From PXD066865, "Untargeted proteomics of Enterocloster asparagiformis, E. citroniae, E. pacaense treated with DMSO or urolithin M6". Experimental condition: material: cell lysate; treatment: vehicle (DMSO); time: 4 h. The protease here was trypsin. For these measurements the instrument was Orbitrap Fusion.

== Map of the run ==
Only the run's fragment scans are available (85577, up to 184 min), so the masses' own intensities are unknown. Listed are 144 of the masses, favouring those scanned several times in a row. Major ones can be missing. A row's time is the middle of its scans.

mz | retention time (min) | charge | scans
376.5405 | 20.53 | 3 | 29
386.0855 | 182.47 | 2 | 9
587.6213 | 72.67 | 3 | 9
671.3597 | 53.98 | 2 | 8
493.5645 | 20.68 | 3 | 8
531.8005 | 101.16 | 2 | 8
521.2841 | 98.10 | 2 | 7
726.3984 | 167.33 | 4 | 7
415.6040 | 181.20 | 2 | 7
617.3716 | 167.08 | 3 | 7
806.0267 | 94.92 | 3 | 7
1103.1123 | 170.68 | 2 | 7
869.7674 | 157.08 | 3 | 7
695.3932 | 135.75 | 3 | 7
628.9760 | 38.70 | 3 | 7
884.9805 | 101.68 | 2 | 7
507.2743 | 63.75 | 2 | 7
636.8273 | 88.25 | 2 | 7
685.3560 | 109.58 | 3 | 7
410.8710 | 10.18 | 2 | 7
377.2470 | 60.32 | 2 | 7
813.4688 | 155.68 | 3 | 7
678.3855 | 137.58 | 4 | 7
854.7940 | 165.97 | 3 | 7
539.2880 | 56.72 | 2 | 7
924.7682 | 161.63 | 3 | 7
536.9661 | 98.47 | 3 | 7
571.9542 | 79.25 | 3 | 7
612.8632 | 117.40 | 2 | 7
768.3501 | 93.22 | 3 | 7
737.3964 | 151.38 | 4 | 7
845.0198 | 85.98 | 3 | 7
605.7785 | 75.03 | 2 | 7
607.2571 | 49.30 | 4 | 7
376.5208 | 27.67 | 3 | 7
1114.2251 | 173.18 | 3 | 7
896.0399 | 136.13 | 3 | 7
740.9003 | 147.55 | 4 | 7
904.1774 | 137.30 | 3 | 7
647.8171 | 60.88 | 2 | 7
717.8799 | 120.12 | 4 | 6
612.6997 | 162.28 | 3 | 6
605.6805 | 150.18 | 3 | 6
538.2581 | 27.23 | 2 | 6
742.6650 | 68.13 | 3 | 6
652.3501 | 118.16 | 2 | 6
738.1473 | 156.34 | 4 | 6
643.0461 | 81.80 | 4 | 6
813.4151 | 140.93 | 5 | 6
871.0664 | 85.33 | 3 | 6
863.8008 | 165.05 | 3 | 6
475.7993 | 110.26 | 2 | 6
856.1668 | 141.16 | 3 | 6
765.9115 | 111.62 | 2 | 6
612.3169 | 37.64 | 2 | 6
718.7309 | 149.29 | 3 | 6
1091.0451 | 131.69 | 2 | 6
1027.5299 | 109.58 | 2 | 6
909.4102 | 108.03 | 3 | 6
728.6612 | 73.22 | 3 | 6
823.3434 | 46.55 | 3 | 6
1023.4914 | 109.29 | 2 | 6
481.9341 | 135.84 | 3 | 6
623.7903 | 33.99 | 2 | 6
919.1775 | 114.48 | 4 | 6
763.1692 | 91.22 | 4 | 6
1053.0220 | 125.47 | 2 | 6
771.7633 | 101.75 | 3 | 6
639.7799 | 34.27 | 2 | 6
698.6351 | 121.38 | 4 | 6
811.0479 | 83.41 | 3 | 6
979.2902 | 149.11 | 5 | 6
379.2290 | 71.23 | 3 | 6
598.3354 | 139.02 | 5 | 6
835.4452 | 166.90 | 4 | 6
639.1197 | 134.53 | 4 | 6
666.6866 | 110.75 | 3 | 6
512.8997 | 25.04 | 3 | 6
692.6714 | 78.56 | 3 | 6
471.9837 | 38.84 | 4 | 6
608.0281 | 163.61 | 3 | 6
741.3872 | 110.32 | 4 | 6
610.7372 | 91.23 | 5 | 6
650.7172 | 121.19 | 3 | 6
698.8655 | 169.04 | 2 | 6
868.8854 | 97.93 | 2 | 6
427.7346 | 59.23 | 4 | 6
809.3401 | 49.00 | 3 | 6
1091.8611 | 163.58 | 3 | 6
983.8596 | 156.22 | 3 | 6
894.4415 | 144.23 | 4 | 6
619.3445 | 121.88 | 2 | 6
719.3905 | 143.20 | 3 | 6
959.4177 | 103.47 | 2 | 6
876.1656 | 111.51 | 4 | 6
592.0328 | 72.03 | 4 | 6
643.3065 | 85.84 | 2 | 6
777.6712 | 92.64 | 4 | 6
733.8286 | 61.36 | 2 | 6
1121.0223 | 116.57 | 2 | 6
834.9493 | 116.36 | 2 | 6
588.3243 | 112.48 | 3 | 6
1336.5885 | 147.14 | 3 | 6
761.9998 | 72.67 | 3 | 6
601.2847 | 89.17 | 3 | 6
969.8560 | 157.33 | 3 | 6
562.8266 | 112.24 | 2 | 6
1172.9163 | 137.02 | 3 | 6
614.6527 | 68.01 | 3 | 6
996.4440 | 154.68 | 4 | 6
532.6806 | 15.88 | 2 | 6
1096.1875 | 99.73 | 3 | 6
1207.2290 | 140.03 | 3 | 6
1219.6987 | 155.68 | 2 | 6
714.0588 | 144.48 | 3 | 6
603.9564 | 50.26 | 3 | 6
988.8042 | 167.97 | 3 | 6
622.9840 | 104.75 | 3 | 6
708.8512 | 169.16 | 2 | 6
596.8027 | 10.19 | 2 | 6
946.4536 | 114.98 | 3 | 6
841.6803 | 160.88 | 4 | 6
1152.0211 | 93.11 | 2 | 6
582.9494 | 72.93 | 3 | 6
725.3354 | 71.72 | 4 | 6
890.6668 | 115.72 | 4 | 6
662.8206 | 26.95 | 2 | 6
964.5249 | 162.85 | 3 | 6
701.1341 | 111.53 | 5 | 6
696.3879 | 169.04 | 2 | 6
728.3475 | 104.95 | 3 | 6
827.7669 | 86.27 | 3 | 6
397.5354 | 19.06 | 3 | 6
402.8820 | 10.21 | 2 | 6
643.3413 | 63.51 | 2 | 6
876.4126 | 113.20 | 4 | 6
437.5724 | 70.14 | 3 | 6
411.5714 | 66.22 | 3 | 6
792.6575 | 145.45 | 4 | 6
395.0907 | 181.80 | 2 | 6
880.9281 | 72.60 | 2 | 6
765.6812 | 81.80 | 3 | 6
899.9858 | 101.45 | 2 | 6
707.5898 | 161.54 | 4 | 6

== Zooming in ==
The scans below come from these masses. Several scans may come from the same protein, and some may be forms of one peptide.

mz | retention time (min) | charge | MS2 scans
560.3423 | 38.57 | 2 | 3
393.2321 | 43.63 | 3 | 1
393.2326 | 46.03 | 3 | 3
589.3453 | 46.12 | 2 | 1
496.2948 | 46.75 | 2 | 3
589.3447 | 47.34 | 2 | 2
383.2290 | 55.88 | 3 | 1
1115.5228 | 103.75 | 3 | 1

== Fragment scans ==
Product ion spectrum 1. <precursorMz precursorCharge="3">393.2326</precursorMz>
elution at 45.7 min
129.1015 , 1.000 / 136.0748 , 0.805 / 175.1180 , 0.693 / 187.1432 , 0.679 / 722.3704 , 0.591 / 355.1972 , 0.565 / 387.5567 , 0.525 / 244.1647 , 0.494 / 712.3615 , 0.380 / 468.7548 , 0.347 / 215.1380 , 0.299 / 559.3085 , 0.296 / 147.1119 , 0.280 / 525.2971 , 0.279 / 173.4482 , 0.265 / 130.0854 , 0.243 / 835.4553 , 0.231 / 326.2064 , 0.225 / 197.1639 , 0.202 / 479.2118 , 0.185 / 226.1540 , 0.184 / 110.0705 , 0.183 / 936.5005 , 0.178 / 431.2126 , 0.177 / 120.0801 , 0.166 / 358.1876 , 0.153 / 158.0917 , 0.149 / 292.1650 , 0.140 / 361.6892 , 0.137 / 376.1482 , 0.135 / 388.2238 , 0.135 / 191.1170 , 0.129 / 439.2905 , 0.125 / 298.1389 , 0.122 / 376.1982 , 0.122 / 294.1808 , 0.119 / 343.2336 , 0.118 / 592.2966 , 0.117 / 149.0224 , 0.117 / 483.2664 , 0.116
Peak labels: y1 = 147.1119, y2 = 244.1647, y4 = 559.3085, y5 = 722.3704, y5^2 = 361.6892, y6 = 835.4553, y7 = 936.5005, y7^2 = 468.7548, y8^2 = 525.2971, b3 = 343.2336, y1-H2O = 129.1015, y1-NH3 = 130.0854, y2-H2O = 226.1540, y3-H2O = 355.1972, b3-NH3 = 326.2064, b4-NH3 = 439.2905, prec-NH3^3 = 387.5567, int(IT-CO) = 187.1432, int(IT) = 215.1380, int(YK[Carboxymethyl]E) = 479.2118, int(IYK[Carboxymethyl]E) = 592.2966, Imm-Y = 136.0748
Proposed sequence: KITIYK[Carboxymethyl]EPK
Estimated confidence: moderate

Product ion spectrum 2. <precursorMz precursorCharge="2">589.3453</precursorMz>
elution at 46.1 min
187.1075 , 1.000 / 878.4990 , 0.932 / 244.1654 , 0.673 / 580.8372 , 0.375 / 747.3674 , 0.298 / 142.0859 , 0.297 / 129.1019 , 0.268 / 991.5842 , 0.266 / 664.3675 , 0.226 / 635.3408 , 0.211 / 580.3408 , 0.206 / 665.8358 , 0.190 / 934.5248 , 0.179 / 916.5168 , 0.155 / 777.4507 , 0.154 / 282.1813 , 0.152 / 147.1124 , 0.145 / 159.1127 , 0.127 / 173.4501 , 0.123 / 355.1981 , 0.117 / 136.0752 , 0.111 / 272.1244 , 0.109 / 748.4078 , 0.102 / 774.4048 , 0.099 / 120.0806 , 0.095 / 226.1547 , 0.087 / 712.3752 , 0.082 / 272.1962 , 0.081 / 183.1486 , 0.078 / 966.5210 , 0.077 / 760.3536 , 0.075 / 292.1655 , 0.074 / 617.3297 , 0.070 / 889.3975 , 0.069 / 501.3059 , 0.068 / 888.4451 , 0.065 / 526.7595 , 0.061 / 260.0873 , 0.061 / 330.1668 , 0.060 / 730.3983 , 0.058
Peak labels: y1 = 147.1124, y2 = 244.1654, y4 = 501.3059, y5 = 664.3675, y6 = 777.4507, y7 = 878.4990, y8 = 991.5842, b7 = 934.5248, y1-H2O = 129.1019, y2-H2O = 226.1547, y3-H2O = 355.1981, b2-H2O = 282.1813, b7-H2O = 916.5168, a1 = 159.1127, a2 = 272.1962, prec-H2O^2 = 580.3408, prec-NH3^2 = 580.8372, int(YK) = 292.1655, Imm-Y = 136.0752
Proposed sequence: K[Carboxymethyl]ITIYKEPK
Estimated confidence: moderate

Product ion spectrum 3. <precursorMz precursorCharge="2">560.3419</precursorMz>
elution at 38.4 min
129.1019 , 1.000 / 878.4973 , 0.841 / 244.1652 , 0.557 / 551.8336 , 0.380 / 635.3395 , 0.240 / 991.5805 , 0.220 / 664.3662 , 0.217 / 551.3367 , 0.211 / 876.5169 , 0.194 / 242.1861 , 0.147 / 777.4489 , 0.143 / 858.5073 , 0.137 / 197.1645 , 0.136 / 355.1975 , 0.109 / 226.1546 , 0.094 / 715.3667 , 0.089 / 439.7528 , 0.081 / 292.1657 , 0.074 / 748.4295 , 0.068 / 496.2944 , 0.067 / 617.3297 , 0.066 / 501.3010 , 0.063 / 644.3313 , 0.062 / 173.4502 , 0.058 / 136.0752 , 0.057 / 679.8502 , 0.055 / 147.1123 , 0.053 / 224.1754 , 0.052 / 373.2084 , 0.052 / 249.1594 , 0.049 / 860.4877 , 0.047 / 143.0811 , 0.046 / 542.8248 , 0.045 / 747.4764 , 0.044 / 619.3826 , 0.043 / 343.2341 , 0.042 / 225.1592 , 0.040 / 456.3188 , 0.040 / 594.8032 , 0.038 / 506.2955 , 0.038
Peak labels: y1 = 147.1123, y2 = 244.1652, y3 = 373.2084, y4 = 501.3010, y5 = 664.3662, y6 = 777.4489, y7 = 878.4973, y7^2 = 439.7528, y8 = 991.5805, y8^2 = 496.2944, b2 = 242.1861, b3 = 343.2341, b4 = 456.3188, b5 = 619.3826, b6 = 747.4764, b7 = 876.5169, y1-H2O = 129.1019, y2-H2O = 226.1546, y3-H2O = 355.1975, y7-H2O = 860.4877, b2-H2O = 224.1754, b2-NH3 = 225.1592, b7-H2O = 858.5073, prec-H2O^2 = 551.3367, prec-NH3^2 = 551.8336, int(YK) = 292.1657, int(TIYK) = 506.2955, Imm-Y = 136.0752
Proposed sequence: KITIYKEPK
Estimated confidence: very high

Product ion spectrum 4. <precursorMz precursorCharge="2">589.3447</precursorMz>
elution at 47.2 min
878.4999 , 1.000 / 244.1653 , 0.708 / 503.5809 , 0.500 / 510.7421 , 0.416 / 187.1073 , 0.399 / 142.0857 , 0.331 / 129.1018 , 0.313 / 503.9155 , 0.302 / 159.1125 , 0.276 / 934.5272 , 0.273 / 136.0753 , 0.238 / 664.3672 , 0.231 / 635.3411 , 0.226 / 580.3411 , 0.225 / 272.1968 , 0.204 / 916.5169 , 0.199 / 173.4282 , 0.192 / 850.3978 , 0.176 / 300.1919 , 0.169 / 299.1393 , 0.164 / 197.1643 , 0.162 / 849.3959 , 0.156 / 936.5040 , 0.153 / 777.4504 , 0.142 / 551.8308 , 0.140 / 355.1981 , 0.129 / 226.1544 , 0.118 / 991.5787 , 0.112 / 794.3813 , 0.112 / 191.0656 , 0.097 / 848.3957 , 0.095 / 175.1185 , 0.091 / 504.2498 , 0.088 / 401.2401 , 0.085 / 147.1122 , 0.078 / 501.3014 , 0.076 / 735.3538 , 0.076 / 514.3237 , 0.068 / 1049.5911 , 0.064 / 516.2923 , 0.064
Compared with scan 3, this peptide measures about 58.01 Da heavier. The peaks in common include scan 3's y1, y2, y4, y5, y6, y7 and y8. Shifted by that mass: scan 3's b2 to 300.1919, b3 to 401.2401, b4 to 514.3237, b7 to 934.5272.
Peak labels: y1 = 147.1122, y2 = 244.1653, y4 = 501.3014, y5 = 664.3672, y6 = 777.4504, y7 = 878.4999, y8 = 991.5787, b2 = 300.1919, b3 = 401.2401, b4 = 514.3237, b7 = 934.5272, b8^2 = 516.2923, y1-H2O = 129.1018, y2-H2O = 226.1544, y3-H2O = 355.1981, b7-H2O = 916.5169, a1 = 159.1125, a2 = 272.1968, prec-H2O^2 = 580.3411, Imm-Y = 136.0753
Proposed sequence: K[Carboxymethyl]ITIYKEPK
Estimated confidence: moderate

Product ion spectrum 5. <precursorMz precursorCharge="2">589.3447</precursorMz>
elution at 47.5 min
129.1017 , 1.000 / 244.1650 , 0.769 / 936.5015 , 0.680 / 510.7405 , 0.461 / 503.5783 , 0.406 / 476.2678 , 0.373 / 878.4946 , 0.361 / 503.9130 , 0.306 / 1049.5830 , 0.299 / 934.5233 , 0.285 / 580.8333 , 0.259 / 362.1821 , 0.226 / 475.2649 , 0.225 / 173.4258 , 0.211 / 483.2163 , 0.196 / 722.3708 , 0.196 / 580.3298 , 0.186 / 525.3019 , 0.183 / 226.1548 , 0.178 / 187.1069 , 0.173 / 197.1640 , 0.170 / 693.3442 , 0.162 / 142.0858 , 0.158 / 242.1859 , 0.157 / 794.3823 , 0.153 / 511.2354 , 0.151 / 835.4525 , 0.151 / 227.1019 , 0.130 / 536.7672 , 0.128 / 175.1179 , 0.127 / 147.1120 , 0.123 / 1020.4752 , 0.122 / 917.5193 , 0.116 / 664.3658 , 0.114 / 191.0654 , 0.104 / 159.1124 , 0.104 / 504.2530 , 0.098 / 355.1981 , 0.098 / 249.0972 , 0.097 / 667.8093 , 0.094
Relative to scan 3, this peptide measures about 58.01 Da heavier. Shared peaks include scan 3's b2, y1 and y2. Moved by the same mass: that scan's b7 to 934.5233, y5 to 722.3708, y6 to 835.4525, y7 to 936.5015, y8 to 1049.5830.
Peak labels: y1 = 147.1120, y2 = 244.1650, y5 = 722.3708, y6 = 835.4525, y7 = 936.5015, y8 = 1049.5830, y8^2 = 525.3019, b2 = 242.1859, b7 = 934.5233, y1-H2O = 129.1017, y2-H2O = 226.1548, y3-H2O = 355.1981, prec-NH3^2 = 580.8333
Proposed sequence: KITIYK[Carboxymethyl]EPK
Estimated confidence: moderate

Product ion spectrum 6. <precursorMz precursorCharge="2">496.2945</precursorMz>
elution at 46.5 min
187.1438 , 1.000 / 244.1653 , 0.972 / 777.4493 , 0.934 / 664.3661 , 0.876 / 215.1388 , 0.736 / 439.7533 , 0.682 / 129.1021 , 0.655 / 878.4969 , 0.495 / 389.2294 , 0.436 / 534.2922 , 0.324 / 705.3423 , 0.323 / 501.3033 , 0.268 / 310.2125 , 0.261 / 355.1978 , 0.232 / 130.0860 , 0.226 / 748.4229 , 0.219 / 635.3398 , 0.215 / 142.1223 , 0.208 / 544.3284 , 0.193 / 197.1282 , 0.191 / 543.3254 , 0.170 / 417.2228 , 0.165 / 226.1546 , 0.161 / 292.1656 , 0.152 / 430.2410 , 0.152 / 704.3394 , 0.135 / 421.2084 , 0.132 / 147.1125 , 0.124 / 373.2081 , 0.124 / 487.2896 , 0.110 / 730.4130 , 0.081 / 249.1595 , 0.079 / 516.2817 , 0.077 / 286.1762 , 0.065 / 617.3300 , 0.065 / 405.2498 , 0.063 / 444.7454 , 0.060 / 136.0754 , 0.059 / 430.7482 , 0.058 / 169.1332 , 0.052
Against scan 3, the neutral mass is about 128.09 Da lighter. The peaks in common include scan 3's y1, y2, y3, y4, y5, y6, y7 and y7^2. Shifted by that mass: that scan's b3 to 215.1388 (b2 here), b7 to 748.4229 (b6 here).
Peak labels: y1 = 147.1125, y2 = 244.1653, y3 = 373.2081, y4 = 501.3033, y5 = 664.3661, y6 = 777.4493, y6^2 = 389.2294, y7 = 878.4969, y7^2 = 439.7533, b2 = 215.1388, b6 = 748.4229, y1-H2O = 129.1021, y1-NH3 = 130.0860, y2-H2O = 226.1546, y3-H2O = 355.1978, y7-H2O^2 = 430.7482, b2-H2O = 197.1282, b3-H2O = 310.2125, b6-H2O = 730.4130, a2 = 187.1438, prec-H2O^2 = 487.2896, int(YK) = 292.1656, int(IYK) = 405.2498, int(YKE) = 421.2084, int(IYKE) = 534.2922, Imm-Y = 136.0754
Proposed sequence: ITIYKEPK
Estimated confidence: very high

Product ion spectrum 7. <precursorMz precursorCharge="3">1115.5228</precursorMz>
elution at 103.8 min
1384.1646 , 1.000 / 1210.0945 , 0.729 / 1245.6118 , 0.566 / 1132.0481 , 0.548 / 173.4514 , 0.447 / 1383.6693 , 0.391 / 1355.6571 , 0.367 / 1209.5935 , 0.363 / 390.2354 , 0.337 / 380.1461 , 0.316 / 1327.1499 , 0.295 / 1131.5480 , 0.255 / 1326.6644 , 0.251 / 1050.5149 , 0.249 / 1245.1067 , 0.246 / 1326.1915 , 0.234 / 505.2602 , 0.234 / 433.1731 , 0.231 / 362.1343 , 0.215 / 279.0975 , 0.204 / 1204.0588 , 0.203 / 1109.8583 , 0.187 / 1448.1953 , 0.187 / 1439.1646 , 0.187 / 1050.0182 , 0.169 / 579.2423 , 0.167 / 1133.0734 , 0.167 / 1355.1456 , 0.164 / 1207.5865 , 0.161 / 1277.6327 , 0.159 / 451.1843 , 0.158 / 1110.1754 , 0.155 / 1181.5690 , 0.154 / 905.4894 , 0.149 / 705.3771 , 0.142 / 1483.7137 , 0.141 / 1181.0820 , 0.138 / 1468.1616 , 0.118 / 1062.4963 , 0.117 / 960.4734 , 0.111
Peak labels: y3 = 390.2354, y4 = 505.2602, y6 = 705.3771, y8 = 905.4894, y12 = 1277.6327, y20^2 = 1050.0182, y21^2 = 1131.5480, y22^2 = 1181.0820, y23^2 = 1209.5935, y24^2 = 1245.1067, y26^2 = 1355.1456, y27^2 = 1383.6693, b2 = 279.0975, b3 = 380.1461, b4 = 451.1843, b5 = 579.2423, y28-NH3^2 = 1439.1646, b3-H2O = 362.1343, b4-H2O = 433.1731, prec-NH3^3 = 1109.8583, y20^2 13C = 1050.5149, y21^2 13C = 1132.0481, y23^2 13C = 1210.0945, y24^2 13C = 1245.6118, y26^2 13C = 1355.6571, y27^2 13C = 1384.1646
Proposed sequence: YDTAQGGYAGVYGQGLHTVEAGEDSITVDGK[Carboxymethyl]K
Estimated confidence: moderate

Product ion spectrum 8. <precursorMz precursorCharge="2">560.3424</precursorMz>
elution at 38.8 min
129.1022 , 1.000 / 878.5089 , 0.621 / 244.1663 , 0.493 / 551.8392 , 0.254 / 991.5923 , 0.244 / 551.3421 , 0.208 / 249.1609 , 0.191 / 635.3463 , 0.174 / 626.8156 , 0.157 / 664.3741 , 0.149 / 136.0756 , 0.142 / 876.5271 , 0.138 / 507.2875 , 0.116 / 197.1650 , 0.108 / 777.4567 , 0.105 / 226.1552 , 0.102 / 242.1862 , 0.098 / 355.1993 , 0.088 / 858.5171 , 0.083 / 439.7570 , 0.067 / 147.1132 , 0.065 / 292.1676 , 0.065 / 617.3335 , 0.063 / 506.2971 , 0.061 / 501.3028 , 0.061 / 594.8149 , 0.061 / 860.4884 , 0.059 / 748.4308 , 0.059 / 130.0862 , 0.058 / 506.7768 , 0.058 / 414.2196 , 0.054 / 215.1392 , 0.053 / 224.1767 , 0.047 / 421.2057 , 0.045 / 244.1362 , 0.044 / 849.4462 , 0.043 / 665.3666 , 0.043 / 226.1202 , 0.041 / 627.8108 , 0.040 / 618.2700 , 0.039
The same precursor as scan 3 and at about the same time. Recurring here: scan 3's y1, y2, y4, y5, y6, y7, y7^2 and y8.
Peak labels: y1 = 147.1132, y2 = 244.1663, y4 = 501.3028, y5 = 664.3741, y6 = 777.4567, y7 = 878.5089, y7^2 = 439.7570, y8 = 991.5923, b2 = 242.1862, b7 = 876.5271, y1-H2O = 129.1022, y1-NH3 = 130.0862, y2-H2O = 226.1552, y3-H2O = 355.1993, y7-H2O = 860.4884, b2-H2O = 224.1767, b7-H2O = 858.5171, prec-H2O^2 = 551.3421, prec-NH3^2 = 551.8392, int(IT) = 215.1392, int(YK) = 292.1676, Imm-Y = 136.0756
Proposed sequence: KITIYKEPK
Estimated confidence: very high

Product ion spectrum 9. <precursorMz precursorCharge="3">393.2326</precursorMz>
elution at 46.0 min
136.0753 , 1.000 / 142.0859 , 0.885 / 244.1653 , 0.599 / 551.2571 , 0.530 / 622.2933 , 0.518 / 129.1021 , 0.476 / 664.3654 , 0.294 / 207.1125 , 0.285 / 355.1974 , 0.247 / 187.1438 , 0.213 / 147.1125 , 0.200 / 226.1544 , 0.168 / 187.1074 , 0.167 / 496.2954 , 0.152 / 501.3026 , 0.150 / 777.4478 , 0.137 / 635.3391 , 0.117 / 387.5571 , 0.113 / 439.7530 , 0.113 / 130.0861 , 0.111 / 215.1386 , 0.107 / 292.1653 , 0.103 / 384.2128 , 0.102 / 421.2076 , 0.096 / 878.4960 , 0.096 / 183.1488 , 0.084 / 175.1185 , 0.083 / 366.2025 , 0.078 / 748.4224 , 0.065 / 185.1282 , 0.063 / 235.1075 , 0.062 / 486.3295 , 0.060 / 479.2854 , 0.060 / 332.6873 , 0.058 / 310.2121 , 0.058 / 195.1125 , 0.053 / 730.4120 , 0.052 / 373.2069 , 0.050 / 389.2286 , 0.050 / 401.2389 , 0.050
Relative to scan 8, the neutral mass is about 58.01 Da heavier. The peaks in common include scan 8's y1, y2, y4, y5, y6, y7 and y7^2.
Peak labels: y1 = 147.1125, y2 = 244.1653, y3 = 373.2069, y3^2 = 187.1074, y4 = 501.3026, y5 = 664.3654, y5^2 = 332.6873, y6 = 777.4478, y6^2 = 389.2286, y7 = 878.4960, y7^2 = 439.7530, y8^2 = 496.2954, b3 = 401.2389, y1-H2O = 129.1021, y1-NH3 = 130.0861, y2-H2O = 226.1544, y3-H2O = 355.1974, b2-NH3^2 = 142.0859, b3-NH3 = 384.2128, prec-NH3^3 = 387.5571, int(IT-CO) = 187.1438, int(IT) = 215.1386, int(YK) = 292.1653, int(YKE) = 421.2076, Imm-Y = 136.0753
Proposed sequence: K[Carboxymethyl]ITIYKEPK
Estimated confidence: moderate

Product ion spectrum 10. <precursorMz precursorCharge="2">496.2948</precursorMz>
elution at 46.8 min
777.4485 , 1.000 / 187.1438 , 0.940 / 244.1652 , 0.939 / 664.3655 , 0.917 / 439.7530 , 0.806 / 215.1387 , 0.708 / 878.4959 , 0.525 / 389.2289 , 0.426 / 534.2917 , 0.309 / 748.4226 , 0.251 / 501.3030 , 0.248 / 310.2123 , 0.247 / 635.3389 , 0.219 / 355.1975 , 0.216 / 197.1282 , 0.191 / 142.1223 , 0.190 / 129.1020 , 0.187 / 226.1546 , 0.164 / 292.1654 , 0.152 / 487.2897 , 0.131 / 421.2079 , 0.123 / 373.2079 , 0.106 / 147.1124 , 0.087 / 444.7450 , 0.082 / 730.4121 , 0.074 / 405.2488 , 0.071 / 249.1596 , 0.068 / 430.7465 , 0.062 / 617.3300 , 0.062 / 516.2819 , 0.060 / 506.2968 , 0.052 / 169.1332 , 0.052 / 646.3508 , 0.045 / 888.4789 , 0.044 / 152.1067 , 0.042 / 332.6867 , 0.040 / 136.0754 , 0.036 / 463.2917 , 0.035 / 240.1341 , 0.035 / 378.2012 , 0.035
The same precursor as scan 6 and at about the same time. Shared peaks include that scan's y2, y3, y4, y5, y6, y6^2, y7 and y7^2.
Peak labels: y1 = 147.1124, y2 = 244.1652, y3 = 373.2079, y4 = 501.3030, y5 = 664.3655, y5^2 = 332.6867, y6 = 777.4485, y6^2 = 389.2289, y7 = 878.4959, y7^2 = 439.7530, b2 = 215.1387, b6 = 748.4226, y1-H2O = 129.1020, y2-H2O = 226.1546, y3-H2O = 355.1975, y5-H2O = 646.3508, y7-H2O^2 = 430.7465, b2-H2O = 197.1282, b3-H2O = 310.2123, b6-H2O = 730.4121, a2 = 187.1438, prec-H2O^2 = 487.2897, int(YK) = 292.1654, int(TIY) = 378.2012, int(IYK) = 405.2488, int(YKE) = 421.2079, int(TIYK) = 506.2968, int(IYKE) = 534.2917, Imm-Y = 136.0754
Proposed sequence: ITIYKEPK
Estimated confidence: very high

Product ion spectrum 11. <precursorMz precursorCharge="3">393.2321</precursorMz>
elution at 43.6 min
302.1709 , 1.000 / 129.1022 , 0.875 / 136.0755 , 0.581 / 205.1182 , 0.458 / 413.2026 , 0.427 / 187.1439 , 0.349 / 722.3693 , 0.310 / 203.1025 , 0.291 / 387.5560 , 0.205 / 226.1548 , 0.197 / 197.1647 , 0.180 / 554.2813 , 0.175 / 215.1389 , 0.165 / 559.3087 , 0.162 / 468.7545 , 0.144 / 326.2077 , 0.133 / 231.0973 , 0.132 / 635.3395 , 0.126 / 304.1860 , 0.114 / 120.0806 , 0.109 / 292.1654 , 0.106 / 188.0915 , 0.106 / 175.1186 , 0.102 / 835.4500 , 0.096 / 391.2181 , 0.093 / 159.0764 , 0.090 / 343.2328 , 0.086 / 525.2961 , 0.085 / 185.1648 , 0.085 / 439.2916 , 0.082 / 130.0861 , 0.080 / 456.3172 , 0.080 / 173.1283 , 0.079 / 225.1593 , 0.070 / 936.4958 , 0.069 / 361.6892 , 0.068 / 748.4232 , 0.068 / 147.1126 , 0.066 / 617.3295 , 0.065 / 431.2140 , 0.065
Peak labels: none made
Proposed sequence: not identified

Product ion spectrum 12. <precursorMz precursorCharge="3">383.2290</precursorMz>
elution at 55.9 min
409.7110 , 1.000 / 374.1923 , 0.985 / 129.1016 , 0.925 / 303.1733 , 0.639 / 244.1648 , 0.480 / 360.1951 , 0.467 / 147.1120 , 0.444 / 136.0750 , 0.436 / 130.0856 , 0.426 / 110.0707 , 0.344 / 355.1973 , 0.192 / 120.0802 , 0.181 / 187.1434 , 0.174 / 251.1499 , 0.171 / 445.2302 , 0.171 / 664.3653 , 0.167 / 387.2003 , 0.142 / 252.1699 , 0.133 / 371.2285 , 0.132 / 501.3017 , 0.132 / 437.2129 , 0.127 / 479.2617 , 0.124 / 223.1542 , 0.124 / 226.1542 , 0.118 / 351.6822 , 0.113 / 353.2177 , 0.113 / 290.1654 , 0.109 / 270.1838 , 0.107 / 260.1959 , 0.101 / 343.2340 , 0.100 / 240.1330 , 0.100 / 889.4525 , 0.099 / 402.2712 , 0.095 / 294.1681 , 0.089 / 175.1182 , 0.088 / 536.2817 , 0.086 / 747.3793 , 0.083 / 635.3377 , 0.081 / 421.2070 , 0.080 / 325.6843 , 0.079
Peak labels: y1 = 147.1120, y2 = 244.1648, y4 = 501.3017, y5 = 664.3653, b2 = 270.1838, b3 = 371.2285, y1-NH3 = 130.0856, y2-H2O = 226.1542, y3-H2O = 355.1973, b2-H2O = 252.1699, b3-H2O = 353.2177, a1 = 129.1016, a3 = 343.2340, int(YKE) = 421.2070, Imm-Y = 136.0750
Proposed sequence: [Formyl]-KITIYKEPK
Estimated confidence: very low
Alternatives: K[Formyl]ITIYKEPK (very low)
The doubt is over which residue is modified.

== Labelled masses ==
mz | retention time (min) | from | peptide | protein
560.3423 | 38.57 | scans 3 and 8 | KITIYKEPK | gap
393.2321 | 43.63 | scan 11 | unassigned | -
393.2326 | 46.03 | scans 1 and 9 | K[Carboxymethyl]ITIYKEPK (uncertain) | gap, if the peptide is right
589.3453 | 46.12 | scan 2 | K[Carboxymethyl]ITIYKEPK (uncertain) | gap, if the peptide is right
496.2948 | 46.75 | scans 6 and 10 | ITIYKEPK | gap
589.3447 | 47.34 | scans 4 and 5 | K[Carboxymethyl]ITIYKEPK (uncertain) | gap, if the peptide is right
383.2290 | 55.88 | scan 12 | [Formyl]-KITIYKEPK (only a guess) | gap, if the peptide is right
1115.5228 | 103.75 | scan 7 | YDTAQGGYAGVYGQGLHTVEAGEDSITVDGK[Carboxymethyl]K (uncertain) | gap, if the peptide is right

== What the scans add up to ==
- Scans 3, 6, 8 and 10: 2 peptides of Glyceraldehyde-3-phosphate dehydrogenase (gap, A0ABV1D812, Enterocloster hominis). These scans cover residues 78-86 of its 343 residues. Scans 1, 2, 4, 5, 7, 9 and 12 may belong here too.